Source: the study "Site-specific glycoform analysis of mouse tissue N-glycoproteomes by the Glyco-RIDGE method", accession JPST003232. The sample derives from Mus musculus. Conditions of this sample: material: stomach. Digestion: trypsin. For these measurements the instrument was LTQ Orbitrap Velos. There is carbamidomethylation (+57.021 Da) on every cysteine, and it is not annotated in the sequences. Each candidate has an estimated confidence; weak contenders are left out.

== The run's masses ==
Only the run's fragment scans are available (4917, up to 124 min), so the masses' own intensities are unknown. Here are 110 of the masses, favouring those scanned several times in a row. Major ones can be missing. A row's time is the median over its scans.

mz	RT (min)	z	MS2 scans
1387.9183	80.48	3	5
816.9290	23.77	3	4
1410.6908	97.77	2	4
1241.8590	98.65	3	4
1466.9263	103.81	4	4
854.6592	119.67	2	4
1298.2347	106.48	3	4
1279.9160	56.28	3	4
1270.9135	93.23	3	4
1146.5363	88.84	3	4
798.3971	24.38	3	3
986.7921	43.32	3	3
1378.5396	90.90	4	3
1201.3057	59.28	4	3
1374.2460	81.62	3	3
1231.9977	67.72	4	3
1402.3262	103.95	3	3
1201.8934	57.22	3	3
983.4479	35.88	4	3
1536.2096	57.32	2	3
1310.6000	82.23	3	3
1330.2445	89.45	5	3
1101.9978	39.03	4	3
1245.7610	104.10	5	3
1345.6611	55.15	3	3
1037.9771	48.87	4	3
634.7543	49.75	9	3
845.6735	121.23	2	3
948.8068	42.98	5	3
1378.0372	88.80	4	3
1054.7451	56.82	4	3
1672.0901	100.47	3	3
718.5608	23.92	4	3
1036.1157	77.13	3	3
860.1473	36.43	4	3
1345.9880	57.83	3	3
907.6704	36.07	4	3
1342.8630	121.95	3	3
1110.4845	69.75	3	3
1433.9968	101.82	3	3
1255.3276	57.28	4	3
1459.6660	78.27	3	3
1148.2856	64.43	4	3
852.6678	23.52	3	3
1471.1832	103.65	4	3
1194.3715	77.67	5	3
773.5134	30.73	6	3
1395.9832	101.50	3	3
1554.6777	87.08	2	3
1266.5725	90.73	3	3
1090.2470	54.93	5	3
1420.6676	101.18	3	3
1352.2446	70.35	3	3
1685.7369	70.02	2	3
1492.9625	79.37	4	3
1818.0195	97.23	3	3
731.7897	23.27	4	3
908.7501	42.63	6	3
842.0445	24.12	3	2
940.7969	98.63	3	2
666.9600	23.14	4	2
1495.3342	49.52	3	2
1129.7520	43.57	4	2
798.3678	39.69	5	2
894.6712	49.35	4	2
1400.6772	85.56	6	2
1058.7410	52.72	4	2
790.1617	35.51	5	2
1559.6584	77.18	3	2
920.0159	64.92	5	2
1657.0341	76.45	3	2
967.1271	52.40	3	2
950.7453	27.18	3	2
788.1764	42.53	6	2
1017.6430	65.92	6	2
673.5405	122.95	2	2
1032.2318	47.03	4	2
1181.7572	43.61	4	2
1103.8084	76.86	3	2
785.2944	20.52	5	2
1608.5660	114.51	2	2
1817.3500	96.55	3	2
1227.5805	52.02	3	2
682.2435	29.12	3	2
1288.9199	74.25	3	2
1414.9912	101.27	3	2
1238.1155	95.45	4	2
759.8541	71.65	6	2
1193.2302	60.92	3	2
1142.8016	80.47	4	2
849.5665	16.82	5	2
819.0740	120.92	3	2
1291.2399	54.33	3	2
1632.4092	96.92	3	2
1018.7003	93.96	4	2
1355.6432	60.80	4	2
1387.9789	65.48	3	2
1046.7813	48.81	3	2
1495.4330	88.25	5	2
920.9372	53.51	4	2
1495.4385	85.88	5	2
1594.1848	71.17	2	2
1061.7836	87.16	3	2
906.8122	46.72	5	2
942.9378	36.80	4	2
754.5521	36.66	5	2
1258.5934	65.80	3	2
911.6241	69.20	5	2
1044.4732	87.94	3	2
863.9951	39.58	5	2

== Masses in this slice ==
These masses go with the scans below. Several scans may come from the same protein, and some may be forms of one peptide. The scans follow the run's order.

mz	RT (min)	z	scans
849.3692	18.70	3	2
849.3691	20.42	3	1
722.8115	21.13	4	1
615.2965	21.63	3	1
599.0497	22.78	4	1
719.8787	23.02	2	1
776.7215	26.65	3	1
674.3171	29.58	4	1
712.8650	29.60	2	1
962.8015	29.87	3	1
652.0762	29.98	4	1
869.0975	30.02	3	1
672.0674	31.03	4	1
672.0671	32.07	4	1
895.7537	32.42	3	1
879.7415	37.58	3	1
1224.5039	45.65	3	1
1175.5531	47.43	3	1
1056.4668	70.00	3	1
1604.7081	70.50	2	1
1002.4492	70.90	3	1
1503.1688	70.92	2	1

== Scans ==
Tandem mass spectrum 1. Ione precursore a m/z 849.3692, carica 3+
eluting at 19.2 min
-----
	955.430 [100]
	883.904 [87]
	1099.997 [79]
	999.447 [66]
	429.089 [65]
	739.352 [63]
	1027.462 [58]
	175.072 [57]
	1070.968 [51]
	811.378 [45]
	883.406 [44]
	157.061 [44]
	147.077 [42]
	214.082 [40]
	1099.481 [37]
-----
Best candidate: SSSSGSGSGSGSGSPSTGSSGSSSSPGARR
Confidence in the match: good, 90%
Protein: Aspartyl/asparaginyl beta-hydroxylase (Asph, Q8BSY0)
Explained peaks: [(739.352, "y16^2+"), (811.378, "y18^2+"), (883.406, "y20^2+"), (955.430, "y22^2+"), (1027.462, "y24^2+"), (1070.968, "y25^2+"), (1099.481, "y26^2+"), (175.072, "b2"), (157.061, "b2-H2O"), (147.077, "a2"), (883.904, "y20^2+ isotope")]

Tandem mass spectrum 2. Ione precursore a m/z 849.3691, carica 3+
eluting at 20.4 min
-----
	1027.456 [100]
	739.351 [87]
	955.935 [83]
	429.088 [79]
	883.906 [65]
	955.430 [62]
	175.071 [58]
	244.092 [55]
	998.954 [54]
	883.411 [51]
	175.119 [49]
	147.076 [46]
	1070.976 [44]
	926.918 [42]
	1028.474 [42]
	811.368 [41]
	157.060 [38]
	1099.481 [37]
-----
Same precursor as scan 1. Shared peaks include scan 1's b2, y16^2+, y18^2+, y20^2+, y22^2+, y24^2+, y25^2+ and y26^2+.
Best candidate: SSSSGSGSGSGSGSPSTGSSGSSSSPGARR
Confidence in the match: good, 90%
Protein: Aspartyl/asparaginyl beta-hydroxylase (Asph, Q8BSY0)
Explained peaks: [(175.119, "y1"), (739.351, "y16^2+"), (811.368, "y18^2+"), (883.411, "y20^2+"), (926.918, "y21^2+"), (955.430, "y22^2+"), (998.954, "y23^2+"), (1027.456, "y24^2+"), (1070.976, "y25^2+"), (1099.481, "y26^2+"), (175.071, "b2"), (157.060, "b2-H2O"), (244.092, "b3-H2O"), (147.076, "a2"), (883.906, "y20^2+ isotope"), (955.935, "y22^2+ isotope")]

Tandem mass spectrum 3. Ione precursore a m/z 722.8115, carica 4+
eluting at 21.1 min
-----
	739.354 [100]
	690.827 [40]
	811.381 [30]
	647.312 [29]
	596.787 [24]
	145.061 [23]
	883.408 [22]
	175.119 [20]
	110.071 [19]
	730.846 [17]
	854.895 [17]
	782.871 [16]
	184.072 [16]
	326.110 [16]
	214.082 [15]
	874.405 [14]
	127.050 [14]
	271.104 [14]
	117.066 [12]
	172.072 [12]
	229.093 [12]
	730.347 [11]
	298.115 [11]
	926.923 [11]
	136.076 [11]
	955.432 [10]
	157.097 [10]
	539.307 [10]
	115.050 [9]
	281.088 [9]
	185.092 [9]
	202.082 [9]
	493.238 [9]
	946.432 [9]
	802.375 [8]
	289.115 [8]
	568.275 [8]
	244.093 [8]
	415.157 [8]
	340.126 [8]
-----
Relative to scan 1, the neutral mass is about 342.13 Da heavier. Shared peaks include scan 1's y16^2+, y18^2+, y20^2+ and y22^2+.
Best candidate: GGGGNSSSSGSGSGSGSGSPSTGSSGSSSSPGARR
Confidence in the match: good, 90%
Protein: Aspartyl/asparaginyl beta-hydroxylase (Asph, Q8BSY0)
Explained peaks: [(175.119, "y1"), (568.275, "y12^2+"), (596.787, "y13^2+"), (647.312, "y14^2+"), (690.827, "y15^2+"), (739.354, "y16^2+"), (493.238, "y16^3+"), (782.871, "y17^2+"), (811.381, "y18^2+"), (854.895, "y19^2+"), (883.408, "y20^2+"), (926.923, "y21^2+"), (955.432, "y22^2+"), (115.050, "b2"), (172.072, "b3"), (229.093, "b4"), (539.307, "y5-NH3"), (730.347, "y16-H2O^2+"), (730.846, "y16-NH3^2+"), (802.375, "y18-H2O^2+"), (874.405, "y20-H2O^2+"), (946.432, "y22-H2O^2+"), (326.110, "b5-NH3"), (117.066, "int(SG-CO)"), (127.050, "int(SG-H2O)"), (145.061, "int(SG)"), (157.097, "int(SP-CO)"), (184.072, "int(NS-H2O)"), (185.092, "int(SP)"), (202.082, "int(NS)"), (271.104, "int(NSS-H2O)"), (289.115, "int(NSS)")]

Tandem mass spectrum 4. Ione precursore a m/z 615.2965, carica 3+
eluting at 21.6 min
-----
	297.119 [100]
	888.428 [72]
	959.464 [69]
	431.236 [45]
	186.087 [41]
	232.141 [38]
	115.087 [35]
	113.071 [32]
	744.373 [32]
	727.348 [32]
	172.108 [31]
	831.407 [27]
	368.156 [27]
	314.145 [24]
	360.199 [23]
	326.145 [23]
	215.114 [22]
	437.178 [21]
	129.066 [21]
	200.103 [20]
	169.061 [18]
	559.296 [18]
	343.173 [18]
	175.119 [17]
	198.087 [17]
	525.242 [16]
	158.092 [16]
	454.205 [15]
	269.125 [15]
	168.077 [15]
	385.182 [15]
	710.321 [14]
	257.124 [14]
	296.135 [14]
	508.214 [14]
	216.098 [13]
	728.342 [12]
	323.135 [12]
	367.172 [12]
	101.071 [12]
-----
Best candidate: QGQASAQ[Deamidated]GRAGSQGQAQGR
Confidence in the match: good, 85%
Protein: Truncated profilaggrin/filaggrin flaky tail mutant form (Flg, C1KG51), a common contaminant
Explained peaks: [(175.119, "y1"), (232.141, "y2"), (360.199, "y3"), (431.236, "y4"), (559.296, "y5"), (744.373, "y7"), (831.407, "y8"), (888.428, "y9"), (959.464, "y10"), (186.087, "b2"), (314.145, "b3"), (385.182, "b4"), (215.114, "y2-NH3"), (343.173, "y3-NH3"), (727.348, "y7-NH3"), (168.077, "b2-H2O"), (169.061, "b2-NH3"), (296.135, "b3-H2O"), (297.119, "b3-NH3"), (367.172, "b4-H2O"), (368.156, "b4-NH3"), (454.205, "b5-H2O"), (525.242, "b6-H2O"), (101.071, "a1"), (158.092, "a2"), (129.066, "int(AG)"), (172.108, "int(QA-CO)"), (198.087, "int(SQ-H2O)"), (200.103, "int(QA)"), (216.098, "int(SQ)"), (257.124, "int(GQA)")]

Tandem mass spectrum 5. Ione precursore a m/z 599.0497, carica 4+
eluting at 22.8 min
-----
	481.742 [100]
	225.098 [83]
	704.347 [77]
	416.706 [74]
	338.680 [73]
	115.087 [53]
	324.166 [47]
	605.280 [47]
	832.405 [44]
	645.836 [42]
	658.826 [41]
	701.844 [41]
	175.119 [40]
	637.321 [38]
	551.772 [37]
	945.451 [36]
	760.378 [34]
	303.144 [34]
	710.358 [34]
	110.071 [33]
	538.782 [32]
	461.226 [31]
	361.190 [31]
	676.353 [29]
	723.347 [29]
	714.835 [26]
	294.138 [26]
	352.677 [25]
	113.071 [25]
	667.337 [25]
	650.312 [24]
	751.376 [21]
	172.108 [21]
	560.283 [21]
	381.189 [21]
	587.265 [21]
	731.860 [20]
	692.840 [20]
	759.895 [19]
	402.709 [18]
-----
Best candidate: unknown

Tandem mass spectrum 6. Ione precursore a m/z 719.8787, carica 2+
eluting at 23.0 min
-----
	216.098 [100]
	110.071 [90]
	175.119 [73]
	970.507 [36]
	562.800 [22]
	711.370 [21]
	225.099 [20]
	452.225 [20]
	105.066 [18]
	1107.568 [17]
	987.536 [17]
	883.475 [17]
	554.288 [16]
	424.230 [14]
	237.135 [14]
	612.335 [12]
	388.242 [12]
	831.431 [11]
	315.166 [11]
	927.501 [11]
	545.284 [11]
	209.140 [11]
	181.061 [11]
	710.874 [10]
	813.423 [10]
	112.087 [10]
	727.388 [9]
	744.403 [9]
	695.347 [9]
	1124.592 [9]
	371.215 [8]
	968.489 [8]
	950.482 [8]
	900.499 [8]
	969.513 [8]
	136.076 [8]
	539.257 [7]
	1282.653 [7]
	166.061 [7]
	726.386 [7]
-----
Best candidate: SQVHSGVQVEGRR
Confidence in the match: firm, 99%
Protein: Truncated profilaggrin/filaggrin flaky tail mutant form (Flg, C1KG51), a common contaminant
Explained peaks: [(175.119, "y1"), (388.242, "y3"), (900.499, "y8"), (987.536, "y9"), (1124.592, "y10"), (562.800, "y10^2+"), (612.335, "y11^2+"), (216.098, "b2"), (315.166, "b3"), (452.225, "b4"), (539.257, "b5"), (695.347, "b7"), (371.215, "y3-NH3"), (727.388, "y6-NH3"), (883.475, "y8-NH3"), (970.507, "y9-NH3"), (1107.568, "y10-NH3"), (554.288, "y10-NH3^2+"), (424.230, "a4"), (710.874, "parent-H2O^2+"), (711.370, "parent-NH3^2+"), (209.140, "int(VH-CO)"), (225.099, "int(HS)"), (237.135, "int(VH)"), (110.071, "H immonium"), (112.087, "R-NH3 immonium")]

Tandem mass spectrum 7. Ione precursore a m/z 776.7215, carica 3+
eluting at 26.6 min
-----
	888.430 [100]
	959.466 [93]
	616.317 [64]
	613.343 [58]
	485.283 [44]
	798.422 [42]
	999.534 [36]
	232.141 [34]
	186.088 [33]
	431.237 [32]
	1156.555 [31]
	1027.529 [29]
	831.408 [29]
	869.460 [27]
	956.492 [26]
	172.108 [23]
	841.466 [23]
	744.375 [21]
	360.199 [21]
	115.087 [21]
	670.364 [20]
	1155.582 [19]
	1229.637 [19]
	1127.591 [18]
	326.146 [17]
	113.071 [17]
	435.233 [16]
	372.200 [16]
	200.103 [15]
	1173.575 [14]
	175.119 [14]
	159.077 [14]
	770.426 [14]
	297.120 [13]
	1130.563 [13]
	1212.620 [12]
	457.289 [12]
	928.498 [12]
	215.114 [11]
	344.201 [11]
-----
Compared with scan 4, this peptide measures about 484.27 Da heavier. Shared peaks include scan 4's y1, y2, y3, y4, y7, y8, y9 and y10. Shifted by that mass: scan 4's b2 to 670.364 (b7 here), b3 to 798.422 (b8 here), b4 to 869.460 (b9 here).
Best candidate: RSGALQGQASAQ[Deamidated]GRAGSQGQAQGR
Confidence in the match: good, 85%
Protein: a variant or close relative of Truncated profilaggrin/filaggrin flaky tail mutant form (Flg, C1KG51), a common contaminant
Explained peaks: [(175.119, "y1"), (232.141, "y2"), (360.199, "y3"), (431.237, "y4"), (616.317, "y6"), (744.375, "y7"), (831.408, "y8"), (888.430, "y9"), (959.466, "y10"), (372.200, "b4"), (485.283, "b5"), (613.343, "b6"), (670.364, "b7"), (798.422, "b8"), (869.460, "b9"), (435.233, "b9^2+"), (956.492, "b10"), (1027.529, "b11"), (215.114, "y2-NH3"), (344.201, "a4"), (457.289, "a5"), (770.426, "a8"), (841.466, "a9"), (928.498, "a10"), (999.534, "a11"), (159.077, "int(AS)"), (172.108, "int(QA-CO)"), (186.088, "int(QG)"), (200.103, "int(QA)")]

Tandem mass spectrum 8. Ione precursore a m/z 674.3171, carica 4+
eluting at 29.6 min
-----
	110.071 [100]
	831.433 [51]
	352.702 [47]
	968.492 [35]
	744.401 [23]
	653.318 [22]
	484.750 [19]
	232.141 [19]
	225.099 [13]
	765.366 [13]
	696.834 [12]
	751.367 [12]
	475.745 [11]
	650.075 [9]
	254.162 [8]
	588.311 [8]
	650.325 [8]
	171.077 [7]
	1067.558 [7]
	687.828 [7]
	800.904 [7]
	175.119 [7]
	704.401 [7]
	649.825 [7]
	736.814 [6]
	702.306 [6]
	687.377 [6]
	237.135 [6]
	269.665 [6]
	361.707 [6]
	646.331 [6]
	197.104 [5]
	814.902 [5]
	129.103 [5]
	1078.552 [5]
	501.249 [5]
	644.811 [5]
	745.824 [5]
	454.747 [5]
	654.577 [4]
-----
Best candidate: RPRQPS[Phospho]PSQSSDSHVHSGVQVEGR
Confidence in the match: fair, 75%
Other candidates: RPRQPSPSQS[Phospho]SDSHVHSGVQVEGR (speculative, 10%); RPRQPSPS[Phospho]QSSDSHVHSGVQVEGR (speculative, 10%); RPRQPSPSQSS[Phospho]DSHVHSGVQVEGR (speculative, 5%)
Protein: Truncated profilaggrin/filaggrin flaky tail mutant form (Flg, C1KG51), a common contaminant
Explained peaks, taking the likeliest candidate: [(175.119, "y1"), (232.141, "y2"), (588.311, "y5"), (687.377, "y6"), (744.401, "y7"), (831.433, "y8"), (968.492, "y9"), (484.750, "y9^2+"), (1067.558, "y10"), (646.331, "y12^2+"), (254.162, "b2"), (269.665, "b4^2+"), (702.306, "b12^2+"), (745.824, "b13^2+"), (475.745, "y9-H2O^2+"), (237.135, "b2-NH3"), (704.401, "b6-H3PO4"), (352.702, "b6-H3PO4^2+"), (653.318, "b12-H3PO4^2+"), (696.834, "b13-H3PO4^2+"), (736.814, "b13-H2O^2+"), (765.366, "b14-H3PO4^2+"), (814.902, "b15-H3PO4^2+"), (649.825, "parent-H3PO4^4+"), (197.104, "int(SH-CO)"), (225.099, "int(SH)"), (110.071, "H immonium"), (650.075, "parent-H3PO4^4+ isotope"), (650.325, "parent-H3PO4^4+ 2nd isotope")]

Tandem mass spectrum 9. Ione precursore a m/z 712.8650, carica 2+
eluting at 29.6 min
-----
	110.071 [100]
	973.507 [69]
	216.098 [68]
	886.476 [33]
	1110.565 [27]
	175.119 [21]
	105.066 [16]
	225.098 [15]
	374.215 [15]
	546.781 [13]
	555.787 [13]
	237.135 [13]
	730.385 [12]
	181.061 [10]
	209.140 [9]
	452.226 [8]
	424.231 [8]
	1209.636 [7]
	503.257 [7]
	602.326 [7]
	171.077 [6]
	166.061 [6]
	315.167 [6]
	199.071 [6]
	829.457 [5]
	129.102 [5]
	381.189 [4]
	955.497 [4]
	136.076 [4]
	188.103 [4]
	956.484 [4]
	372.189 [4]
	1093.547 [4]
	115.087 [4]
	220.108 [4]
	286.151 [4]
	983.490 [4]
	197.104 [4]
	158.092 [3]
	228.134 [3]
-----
Best candidate: SQVHSGVQVEAQR
Confidence in the match: firm, 99%
Protein: a variant or close relative of Truncated profilaggrin/filaggrin flaky tail mutant form (Flg, C1KG51), a common contaminant
Explained peaks: [(175.119, "y1"), (374.215, "y3"), (503.257, "y4"), (602.326, "y5"), (730.385, "y6"), (829.457, "y7"), (886.476, "y8"), (973.507, "y9"), (1110.565, "y10"), (555.787, "y10^2+"), (1209.636, "y11"), (216.098, "b2"), (315.167, "b3"), (452.226, "b4"), (158.092, "y1-NH3"), (286.151, "y2-NH3"), (955.497, "y9-H2O"), (956.484, "y9-NH3"), (1093.547, "y10-NH3"), (546.781, "y10-H2O^2+"), (199.071, "b2-NH3"), (188.103, "a2"), (424.231, "a4"), (197.104, "int(HS-CO)"), (209.140, "int(VH-CO)"), (225.098, "int(HS)"), (228.134, "int(QV)"), (237.135, "int(VH)"), (372.189, "int(SGVQ)"), (381.189, "int(VHSG)"), (110.071, "H immonium")]

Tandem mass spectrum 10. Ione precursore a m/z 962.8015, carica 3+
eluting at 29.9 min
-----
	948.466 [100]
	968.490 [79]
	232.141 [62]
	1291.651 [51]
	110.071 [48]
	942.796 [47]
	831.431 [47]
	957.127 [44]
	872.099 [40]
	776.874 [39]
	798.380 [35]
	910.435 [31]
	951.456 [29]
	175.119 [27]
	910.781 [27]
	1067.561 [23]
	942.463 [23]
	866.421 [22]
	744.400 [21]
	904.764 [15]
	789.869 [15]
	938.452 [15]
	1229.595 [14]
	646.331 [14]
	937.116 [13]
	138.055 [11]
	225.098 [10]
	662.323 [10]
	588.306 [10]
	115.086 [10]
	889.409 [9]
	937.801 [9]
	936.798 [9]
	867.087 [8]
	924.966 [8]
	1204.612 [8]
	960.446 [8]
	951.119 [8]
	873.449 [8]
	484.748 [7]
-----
Best candidate: RDRPRQ[Deamidated]PSPSQSSDSHVHSGVQVEGR
Confidence in the match: tentative, 45%
Other candidates: RDRPRQPSPSQ[Deamidated]SSDSHVHSGVQVEGR (tentative, 45%)
Protein: Truncated profilaggrin/filaggrin flaky tail mutant form (Flg, C1KG51), a common contaminant
Explained peaks, taking the likeliest candidate: [(175.119, "y1"), (232.141, "y2"), (588.306, "y5"), (744.400, "y7"), (831.431, "y8"), (968.490, "y9"), (484.748, "y9^2+"), (1067.561, "y10"), (1204.612, "y11"), (1291.651, "y12"), (646.331, "y12^2+"), (798.380, "b14^2+"), (951.456, "y9-NH3"), (889.409, "y17-H2O^2+"), (789.869, "b14-NH3^2+"), (957.127, "parent-NH3^3+"), (225.098, "int(SH)"), (110.071, "H immonium")]

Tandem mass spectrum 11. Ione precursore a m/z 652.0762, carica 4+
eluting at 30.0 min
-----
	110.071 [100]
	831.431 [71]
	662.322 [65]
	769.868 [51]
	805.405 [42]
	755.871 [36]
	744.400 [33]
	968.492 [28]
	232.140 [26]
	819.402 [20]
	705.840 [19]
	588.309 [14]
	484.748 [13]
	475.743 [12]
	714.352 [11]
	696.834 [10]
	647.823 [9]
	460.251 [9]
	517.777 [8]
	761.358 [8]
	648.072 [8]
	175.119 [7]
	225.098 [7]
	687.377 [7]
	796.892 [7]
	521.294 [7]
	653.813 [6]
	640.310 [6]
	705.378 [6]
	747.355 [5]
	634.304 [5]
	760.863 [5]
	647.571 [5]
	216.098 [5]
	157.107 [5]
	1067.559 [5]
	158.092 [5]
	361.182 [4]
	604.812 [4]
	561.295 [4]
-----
Best candidate: RPRQPSPSQSSDSQVHSGVQVEGR
Confidence in the match: firm, 99%
Protein: Truncated profilaggrin/filaggrin flaky tail mutant form (Flg, C1KG51), a common contaminant
Explained peaks: [(175.119, "y1"), (232.140, "y2"), (361.182, "y3"), (460.251, "y4"), (588.309, "y5"), (687.377, "y6"), (744.400, "y7"), (831.431, "y8"), (968.492, "y9"), (484.748, "y9^2+"), (1067.559, "y10"), (517.777, "b9^2+"), (561.295, "b10^2+"), (604.812, "b11^2+"), (662.322, "b12^2+"), (705.840, "b13^2+"), (769.868, "b14^2+"), (819.402, "b15^2+"), (640.310, "b18^3+"), (157.107, "y1-H2O"), (158.092, "y1-NH3"), (475.743, "y9-H2O^2+"), (521.294, "b4-NH3"), (705.378, "b6-NH3"), (653.813, "b12-NH3^2+"), (696.834, "b13-H2O^2+"), (760.863, "b14-H2O^2+"), (761.358, "b14-NH3^2+"), (647.571, "parent-H2O^4+"), (647.823, "parent-NH3^4+"), (216.098, "int(SQ)"), (225.098, "int(HS)"), (110.071, "H immonium"), (648.072, "parent-NH3^4+ isotope")]

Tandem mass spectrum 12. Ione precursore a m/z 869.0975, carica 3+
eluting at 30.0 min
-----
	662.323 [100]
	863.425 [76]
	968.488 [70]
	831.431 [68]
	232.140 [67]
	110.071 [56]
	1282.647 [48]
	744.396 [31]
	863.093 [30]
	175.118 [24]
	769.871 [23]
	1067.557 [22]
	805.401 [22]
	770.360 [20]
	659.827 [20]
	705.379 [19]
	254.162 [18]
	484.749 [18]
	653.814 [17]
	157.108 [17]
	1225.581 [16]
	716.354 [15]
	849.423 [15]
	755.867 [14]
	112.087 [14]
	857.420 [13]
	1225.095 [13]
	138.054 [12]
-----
The same neutral mass as scan 11, at another charge and at about the same time. Shared peaks include scan 11's b14^2+, y1, y2, y7, y8, y9, y9^2+ and y10.
Best candidate: RPRQPSPSQSSDSQVHSGVQVEGR
Confidence in the match: good, 90%
Protein: Truncated profilaggrin/filaggrin flaky tail mutant form (Flg, C1KG51), a common contaminant
Explained peaks: [(175.118, "y1"), (232.140, "y2"), (744.396, "y7"), (831.431, "y8"), (968.488, "y9"), (484.749, "y9^2+"), (1067.557, "y10"), (1282.647, "y12"), (1225.095, "y23^2+"), (254.162, "b2"), (662.323, "b12^2+"), (769.871, "b14^2+"), (157.108, "y1-H2O"), (705.379, "b6-NH3"), (653.814, "b12-NH3^2+"), (863.093, "parent-H2O^3+"), (863.425, "parent-NH3^3+"), (110.071, "H immonium"), (112.087, "R-NH3 immonium")]

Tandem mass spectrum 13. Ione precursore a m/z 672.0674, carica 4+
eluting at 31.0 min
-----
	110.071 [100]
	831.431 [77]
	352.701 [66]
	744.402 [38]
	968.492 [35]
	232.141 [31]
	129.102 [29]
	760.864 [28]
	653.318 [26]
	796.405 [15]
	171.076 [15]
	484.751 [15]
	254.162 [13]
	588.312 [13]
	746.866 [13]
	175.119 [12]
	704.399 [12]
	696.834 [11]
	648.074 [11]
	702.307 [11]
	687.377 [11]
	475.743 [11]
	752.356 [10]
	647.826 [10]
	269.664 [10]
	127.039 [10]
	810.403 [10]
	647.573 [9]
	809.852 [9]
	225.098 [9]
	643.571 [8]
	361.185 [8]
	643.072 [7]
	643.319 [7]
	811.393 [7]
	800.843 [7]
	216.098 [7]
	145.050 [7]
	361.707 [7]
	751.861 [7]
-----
Compared with scan 11, this peptide measures about 79.96 Da heavier. Recurring here: that scan's y2, y3, y5, y6, y7, y8, y9 and y9^2+. Moved by the same mass, divided by the ion's charge: that scan's b12^2+ to 702.307, b14^2+ to 809.852.
Best candidate: RPRQPS[Phospho]PSQSSDSQVHSGVQVEGR
Confidence in the match: fair, 70%
Other candidates: RPRQPSPSQS[Phospho]SDSQVHSGVQVEGR (speculative, 10%); RPRQPSPSQSS[Phospho]DSQVHSGVQVEGR (speculative, 10%); RPRQPSPS[Phospho]QSSDSQVHSGVQVEGR (speculative, 5%)
Protein: Truncated profilaggrin/filaggrin flaky tail mutant form (Flg, C1KG51), a common contaminant
Explained peaks, taking the likeliest candidate: [(175.119, "y1"), (232.141, "y2"), (361.185, "y3"), (588.312, "y5"), (687.377, "y6"), (744.402, "y7"), (831.431, "y8"), (968.492, "y9"), (484.751, "y9^2+"), (254.162, "b2"), (269.664, "b4^2+"), (702.307, "b12^2+"), (809.852, "b14^2+"), (475.743, "y9-H2O^2+"), (704.399, "b6-H3PO4"), (352.701, "b6-H3PO4^2+"), (653.318, "b12-H3PO4^2+"), (696.834, "b13-H3PO4^2+"), (760.864, "b14-H3PO4^2+"), (800.843, "b14-H2O^2+"), (810.403, "b15-H3PO4^2+"), (647.573, "parent-H3PO4^4+"), (216.098, "int(SQ)"), (225.098, "int(HS)"), (110.071, "H immonium"), (647.826, "parent-H3PO4^4+ isotope"), (648.074, "parent-H3PO4^4+ 2nd isotope")]

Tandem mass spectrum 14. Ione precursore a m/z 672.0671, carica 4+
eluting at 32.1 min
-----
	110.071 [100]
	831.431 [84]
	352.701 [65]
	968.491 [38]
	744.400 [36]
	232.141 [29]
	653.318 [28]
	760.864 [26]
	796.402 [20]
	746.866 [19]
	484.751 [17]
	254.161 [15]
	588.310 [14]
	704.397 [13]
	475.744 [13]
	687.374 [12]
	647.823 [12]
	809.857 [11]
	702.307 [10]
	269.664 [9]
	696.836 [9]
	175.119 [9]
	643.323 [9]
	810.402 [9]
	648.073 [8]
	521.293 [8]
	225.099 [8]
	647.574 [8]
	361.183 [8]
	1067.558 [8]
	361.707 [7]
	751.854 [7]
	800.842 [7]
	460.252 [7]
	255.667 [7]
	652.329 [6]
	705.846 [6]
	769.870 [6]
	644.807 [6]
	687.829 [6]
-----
Relative to scan 11, this peptide measures about 79.96 Da heavier. Shared peaks include scan 11's y4, y5, y6, y7, y8, y9, y9^2+ and y10. Moved by the same mass, divided by the ion's charge: scan 11's b12^2+ to 702.307, b14^2+ to 809.857.
Best candidate: RPRQPS[Phospho]PSQSSDSQVHSGVQVEGR
Confidence in the match: fair, 70%
Other candidates: RPRQPSPSQS[Phospho]SDSQVHSGVQVEGR (speculative, 15%); RPRQPSPSQSS[Phospho]DSQVHSGVQVEGR (speculative, 10%); RPRQPSPS[Phospho]QSSDSQVHSGVQVEGR (speculative, 10%)
Protein: Truncated profilaggrin/filaggrin flaky tail mutant form (Flg, C1KG51), a common contaminant
Explained peaks, taking the likeliest candidate: [(175.119, "y1"), (232.141, "y2"), (361.183, "y3"), (460.252, "y4"), (588.310, "y5"), (687.374, "y6"), (744.400, "y7"), (831.431, "y8"), (968.491, "y9"), (484.751, "y9^2+"), (1067.558, "y10"), (254.161, "b2"), (269.664, "b4^2+"), (702.307, "b12^2+"), (809.857, "b14^2+"), (475.744, "y9-H2O^2+"), (521.293, "b4-NH3"), (704.397, "b6-H3PO4"), (352.701, "b6-H3PO4^2+"), (653.318, "b12-H3PO4^2+"), (696.836, "b13-H3PO4^2+"), (760.864, "b14-H3PO4^2+"), (800.842, "b14-H2O^2+"), (810.402, "b15-H3PO4^2+"), (647.574, "parent-H3PO4^4+"), (225.099, "int(HS)"), (110.071, "H immonium"), (647.823, "parent-H3PO4^4+ isotope"), (648.073, "parent-H3PO4^4+ 2nd isotope")]

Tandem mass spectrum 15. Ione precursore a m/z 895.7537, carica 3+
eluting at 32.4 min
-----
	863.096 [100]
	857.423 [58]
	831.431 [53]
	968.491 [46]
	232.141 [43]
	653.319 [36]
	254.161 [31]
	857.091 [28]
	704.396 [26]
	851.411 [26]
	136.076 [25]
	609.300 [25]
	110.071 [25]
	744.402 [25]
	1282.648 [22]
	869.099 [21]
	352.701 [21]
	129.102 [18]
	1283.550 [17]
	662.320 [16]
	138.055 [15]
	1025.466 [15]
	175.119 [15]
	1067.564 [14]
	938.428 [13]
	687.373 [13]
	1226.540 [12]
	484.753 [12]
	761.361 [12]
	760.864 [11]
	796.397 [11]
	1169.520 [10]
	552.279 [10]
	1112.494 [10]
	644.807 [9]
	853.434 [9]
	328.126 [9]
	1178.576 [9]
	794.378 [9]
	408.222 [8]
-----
Against scan 11, the neutral mass is about 79.96 Da heavier. The peaks in common include scan 11's y1, y2, y6, y7, y8, y9, y9^2+ and y10.
Best candidate: RPRQPS[Phospho]PSQSSDSQVHSGVQVEGR
Confidence in the match: good, 95%
Protein: Truncated profilaggrin/filaggrin flaky tail mutant form (Flg, C1KG51), a common contaminant
Explained peaks: [(175.119, "y1"), (232.141, "y2"), (687.373, "y6"), (744.402, "y7"), (831.431, "y8"), (968.491, "y9"), (484.753, "y9^2+"), (1067.564, "y10"), (1282.648, "y12"), (254.161, "b2"), (704.396, "b6-H3PO4"), (352.701, "b6-H3PO4^2+"), (653.319, "b12-H3PO4^2+"), (760.864, "b14-H3PO4^2+"), (863.096, "parent-H3PO4^3+"), (110.071, "H immonium"), (761.361, "b14-H3PO4^2+ isotope")]

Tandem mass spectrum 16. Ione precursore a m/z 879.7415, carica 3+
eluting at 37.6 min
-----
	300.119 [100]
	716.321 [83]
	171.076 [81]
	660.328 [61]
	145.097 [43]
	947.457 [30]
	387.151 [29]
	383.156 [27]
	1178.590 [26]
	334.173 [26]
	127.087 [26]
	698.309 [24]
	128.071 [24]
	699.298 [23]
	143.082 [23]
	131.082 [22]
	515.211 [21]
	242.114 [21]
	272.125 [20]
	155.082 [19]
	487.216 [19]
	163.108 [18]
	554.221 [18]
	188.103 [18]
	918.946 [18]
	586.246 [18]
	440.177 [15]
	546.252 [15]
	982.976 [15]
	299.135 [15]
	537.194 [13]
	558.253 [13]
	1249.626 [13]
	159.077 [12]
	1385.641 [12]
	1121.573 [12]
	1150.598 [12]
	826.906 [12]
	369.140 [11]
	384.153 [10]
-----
Best candidate: none found

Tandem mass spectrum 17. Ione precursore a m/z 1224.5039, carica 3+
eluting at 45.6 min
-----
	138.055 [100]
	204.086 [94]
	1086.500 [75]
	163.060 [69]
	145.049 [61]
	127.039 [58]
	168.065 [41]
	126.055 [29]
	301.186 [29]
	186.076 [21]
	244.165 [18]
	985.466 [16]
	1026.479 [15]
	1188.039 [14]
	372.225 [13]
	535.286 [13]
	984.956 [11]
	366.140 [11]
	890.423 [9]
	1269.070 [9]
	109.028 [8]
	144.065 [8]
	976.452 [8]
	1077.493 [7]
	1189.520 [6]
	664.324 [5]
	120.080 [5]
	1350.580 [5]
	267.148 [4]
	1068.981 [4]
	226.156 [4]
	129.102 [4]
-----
Best candidate: FFQNGN[Glycan:HexNAc2Hex8]RTNPEEYAGPK
Confidence in the match: good, 90%
Protein: Protein disulfide-isomerase A2 (Pdia2, D3Z6P0)
Explained peaks: [(244.165, "y2"), (301.186, "y3"), (372.225, "y4"), (535.286, "y5"), (664.324, "y6"), (890.423, "y8"), (129.102, "y1-H2O"), (226.156, "y2-H2O"), (267.148, "a2"), (138.055, "ox HexNAc fragment"), (144.065, "ox HexNAc fragment"), (168.065, "ox HexNAc-2H2O"), (186.076, "ox HexNAc-H2O"), (204.086, "ox HexNAc"), (366.140, "ox HexHexNAc"), (984.956, "Y0^2+"), (1086.500, "Y1^2+"), (1188.039, "Y2^2+"), (1269.070, "Y3^2+"), (120.080, "F immonium"), (985.466, "Y0^2+ isotope")]

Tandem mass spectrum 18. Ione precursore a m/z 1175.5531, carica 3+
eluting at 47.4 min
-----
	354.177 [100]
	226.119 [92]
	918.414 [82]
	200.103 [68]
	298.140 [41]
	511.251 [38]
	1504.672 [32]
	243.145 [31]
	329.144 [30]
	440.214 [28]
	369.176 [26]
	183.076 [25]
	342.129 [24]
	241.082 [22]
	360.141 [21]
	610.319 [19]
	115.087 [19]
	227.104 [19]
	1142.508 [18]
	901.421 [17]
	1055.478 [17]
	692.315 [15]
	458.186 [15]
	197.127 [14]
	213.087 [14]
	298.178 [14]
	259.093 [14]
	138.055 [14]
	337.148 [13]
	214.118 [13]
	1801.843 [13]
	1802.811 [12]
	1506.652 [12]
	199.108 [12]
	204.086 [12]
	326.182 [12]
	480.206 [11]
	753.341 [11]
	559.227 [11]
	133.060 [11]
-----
Best candidate: AQEETPQQPEAAAAVTTPVTPAGHSHPETNSNEK
Confidence in the match: good, 90%
Protein: Band 4.1-like protein 1 (Epb41l1, Q9Z2H5)
Explained peaks: [(692.315, "y6"), (918.414, "y8"), (1055.478, "y9"), (1142.508, "y10"), (1504.672, "y14"), (1801.843, "y17"), (901.421, "y17^2+"), (200.103, "b2"), (329.144, "b3"), (458.186, "b4"), (559.227, "b5"), (183.076, "b2-NH3"), (214.118, "int(AAA)"), (226.119, "int(PAG)"), (298.140, "int(PEA)"), (298.178, "int(TPV)"), (342.129, "int(EET-H2O)"), (354.177, "int(PQQ)"), (360.141, "int(EET)"), (369.176, "int(PEAA)"), (440.214, "int(PEAAA)"), (511.251, "int(PEAAAA)")]

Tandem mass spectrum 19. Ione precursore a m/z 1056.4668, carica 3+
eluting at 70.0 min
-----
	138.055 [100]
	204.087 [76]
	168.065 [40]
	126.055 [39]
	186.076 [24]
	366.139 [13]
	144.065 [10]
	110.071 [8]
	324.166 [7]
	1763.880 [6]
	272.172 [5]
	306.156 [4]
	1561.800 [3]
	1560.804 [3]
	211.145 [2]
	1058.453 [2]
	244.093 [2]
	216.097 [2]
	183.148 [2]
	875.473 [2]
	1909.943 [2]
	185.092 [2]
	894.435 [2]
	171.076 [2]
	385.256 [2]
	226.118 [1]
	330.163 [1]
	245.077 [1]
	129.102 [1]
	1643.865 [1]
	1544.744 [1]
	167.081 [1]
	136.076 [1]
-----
Best candidate: ITDIEN[Glycan:HexNAc4Hex4Fuc1]GTFANIPR
Confidence in the match: good, 90%
Protein: Asporin (Aspn, Q99MQ4)
Explained peaks: [(272.172, "y2"), (385.256, "y3"), (875.473, "y8"), (330.163, "b3"), (138.055, "ox HexNAc fragment"), (144.065, "ox HexNAc fragment"), (168.065, "ox HexNAc-2H2O"), (186.076, "ox HexNAc-H2O"), (204.087, "ox HexNAc"), (366.139, "ox HexHexNAc"), (1560.804, "Y0"), (1763.880, "Y1"), (1909.943, "Y1+Fuc"), (183.148, "int(IP-CO)"), (211.145, "int(IP)"), (216.097, "int(EN-CO)"), (244.093, "int(EN)"), (1561.800, "Y0 isotope")]

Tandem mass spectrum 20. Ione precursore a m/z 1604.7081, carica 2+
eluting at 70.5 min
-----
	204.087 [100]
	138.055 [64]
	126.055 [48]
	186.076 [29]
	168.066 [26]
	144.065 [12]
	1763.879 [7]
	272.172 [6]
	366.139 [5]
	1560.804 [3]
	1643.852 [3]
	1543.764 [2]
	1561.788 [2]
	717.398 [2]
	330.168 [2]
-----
Best candidate: ITDIENGTFANIPR with an N-glycan of about 1648 Da, composition not settled
Confidence in the match: good, 90%
Protein: Asporin (Aspn, Q99MQ4)
Explained peaks: [(272.172, "y2"), (717.398, "y6"), (330.168, "b3"), (138.055, "ox HexNAc fragment"), (144.065, "ox HexNAc fragment"), (168.066, "ox HexNAc-2H2O"), (186.076, "ox HexNAc-H2O"), (204.087, "ox HexNAc"), (366.139, "ox HexHexNAc"), (1560.804, "Y0"), (1763.879, "Y1")]

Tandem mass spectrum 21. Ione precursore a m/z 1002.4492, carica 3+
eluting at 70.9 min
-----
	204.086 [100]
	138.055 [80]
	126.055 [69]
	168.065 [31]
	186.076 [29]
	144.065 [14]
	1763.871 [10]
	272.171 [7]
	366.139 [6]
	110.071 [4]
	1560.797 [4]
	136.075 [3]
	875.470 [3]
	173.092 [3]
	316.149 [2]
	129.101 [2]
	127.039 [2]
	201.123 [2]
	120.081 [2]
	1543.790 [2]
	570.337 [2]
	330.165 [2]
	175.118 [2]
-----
Best candidate: ITDIENGTFANIPR carrying about 1445 Da of N-glycan of unsettled composition
Confidence in the match: good, 90%
Protein: Asporin (Aspn, Q99MQ4)
Explained peaks: [(175.118, "y1"), (272.171, "y2"), (570.337, "y5"), (875.470, "y8"), (330.165, "b3"), (138.055, "ox HexNAc fragment"), (144.065, "ox HexNAc fragment"), (168.065, "ox HexNAc-2H2O"), (186.076, "ox HexNAc-H2O"), (204.086, "ox HexNAc"), (366.139, "ox HexHexNAc"), (1560.797, "Y0"), (1763.871, "Y1"), (120.081, "F immonium")]

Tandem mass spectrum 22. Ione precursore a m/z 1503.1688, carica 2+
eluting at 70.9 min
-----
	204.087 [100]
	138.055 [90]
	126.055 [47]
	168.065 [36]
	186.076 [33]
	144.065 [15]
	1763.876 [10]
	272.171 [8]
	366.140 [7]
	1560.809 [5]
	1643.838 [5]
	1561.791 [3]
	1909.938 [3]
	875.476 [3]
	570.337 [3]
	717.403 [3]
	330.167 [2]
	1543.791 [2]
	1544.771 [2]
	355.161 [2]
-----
Best candidate: ITDIEN[Glycan:HexNAc4Hex3Fuc1]GTFANIPR
Confidence in the match: good, 90%
Protein: Asporin (Aspn, Q99MQ4)
Explained peaks: [(272.171, "y2"), (570.337, "y5"), (717.403, "y6"), (875.476, "y8"), (330.167, "b3"), (138.055, "ox HexNAc fragment"), (144.065, "ox HexNAc fragment"), (168.065, "ox HexNAc-2H2O"), (186.076, "ox HexNAc-H2O"), (204.087, "ox HexNAc"), (366.140, "ox HexHexNAc"), (1560.809, "Y0"), (1763.876, "Y1"), (1909.938, "Y1+Fuc")]

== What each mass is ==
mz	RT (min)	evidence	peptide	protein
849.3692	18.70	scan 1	SSSSGSGSGSGSGSPSTGSSGSSSSPGARR	Asph
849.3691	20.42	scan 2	SSSSGSGSGSGSGSPSTGSSGSSSSPGARR	Asph
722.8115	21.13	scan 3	GGGGNSSSSGSGSGSGSGSPSTGSSGSSSSPGARR	Asph
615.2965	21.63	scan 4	QGQASAQ[Deamidated]GRAGSQGQAQGR	Flg, a contaminant
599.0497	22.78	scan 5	no label	-
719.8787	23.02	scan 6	SQVHSGVQVEGRR	Flg, a contaminant
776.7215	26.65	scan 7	RSGALQGQASAQ[Deamidated]GRAGSQGQAQGR	a variant or close relative of Flg, a contaminant
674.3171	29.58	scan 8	RPRQPS[Phospho]PSQSSDSHVHSGVQVEGR (site uncertain)	Flg, a contaminant
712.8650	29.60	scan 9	SQVHSGVQVEAQR	a variant or close relative of Flg, a contaminant
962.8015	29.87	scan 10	RDRPRQ[Deamidated]PSPSQSSDSHVHSGVQVEGR (uncertain)	Flg, a contaminant
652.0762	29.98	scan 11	RPRQPSPSQSSDSQVHSGVQVEGR	Flg, a contaminant
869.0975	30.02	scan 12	RPRQPSPSQSSDSQVHSGVQVEGR	Flg, a contaminant
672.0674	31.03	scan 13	RPRQPS[Phospho]PSQSSDSQVHSGVQVEGR (site uncertain)	Flg, a contaminant
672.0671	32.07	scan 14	RPRQPS[Phospho]PSQSSDSQVHSGVQVEGR (site uncertain)	Flg, a contaminant
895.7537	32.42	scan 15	RPRQPS[Phospho]PSQSSDSQVHSGVQVEGR	Flg, a contaminant
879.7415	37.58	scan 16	no label	-
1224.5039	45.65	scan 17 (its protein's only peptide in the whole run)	FFQNGN[Glycan:HexNAc2Hex8]RTNPEEYAGPK	Pdia2 (rests on one peptide)
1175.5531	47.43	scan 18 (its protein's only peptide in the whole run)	AQEETPQQPEAAAAVTTPVTPAGHSHPETNSNEK	Epb41l1 (rests on one peptide)
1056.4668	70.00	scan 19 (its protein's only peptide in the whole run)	ITDIEN[Glycan:HexNAc4Hex4Fuc1]GTFANIPR	Aspn (rests on one peptide)
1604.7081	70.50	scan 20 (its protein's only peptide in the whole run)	ITDIENGTFANIPR with an N-glycan of about 1648 Da, composition not settled	Aspn (rests on one peptide)
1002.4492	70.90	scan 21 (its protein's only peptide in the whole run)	ITDIENGTFANIPR with an N-glycan of about 1445 Da, composition not settled	Aspn (rests on one peptide)
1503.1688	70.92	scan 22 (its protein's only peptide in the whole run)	ITDIEN[Glycan:HexNAc4Hex3Fuc1]GTFANIPR	Aspn (rests on one peptide)

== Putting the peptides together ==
- Scans 1, 2 and 3: 2 peptides of Aspartyl/asparaginyl beta-hydroxylase (Asph, Q8BSY0). These scans cover residues 9-43 of its 741 residues.
- Scans 4, 6, 7, 8, 9, 10, 11, 12, 13, 14 and 15: 7 peptides of Truncated profilaggrin/filaggrin flaky tail mutant form (Flg, C1KG51), a common contaminant or of its close relatives.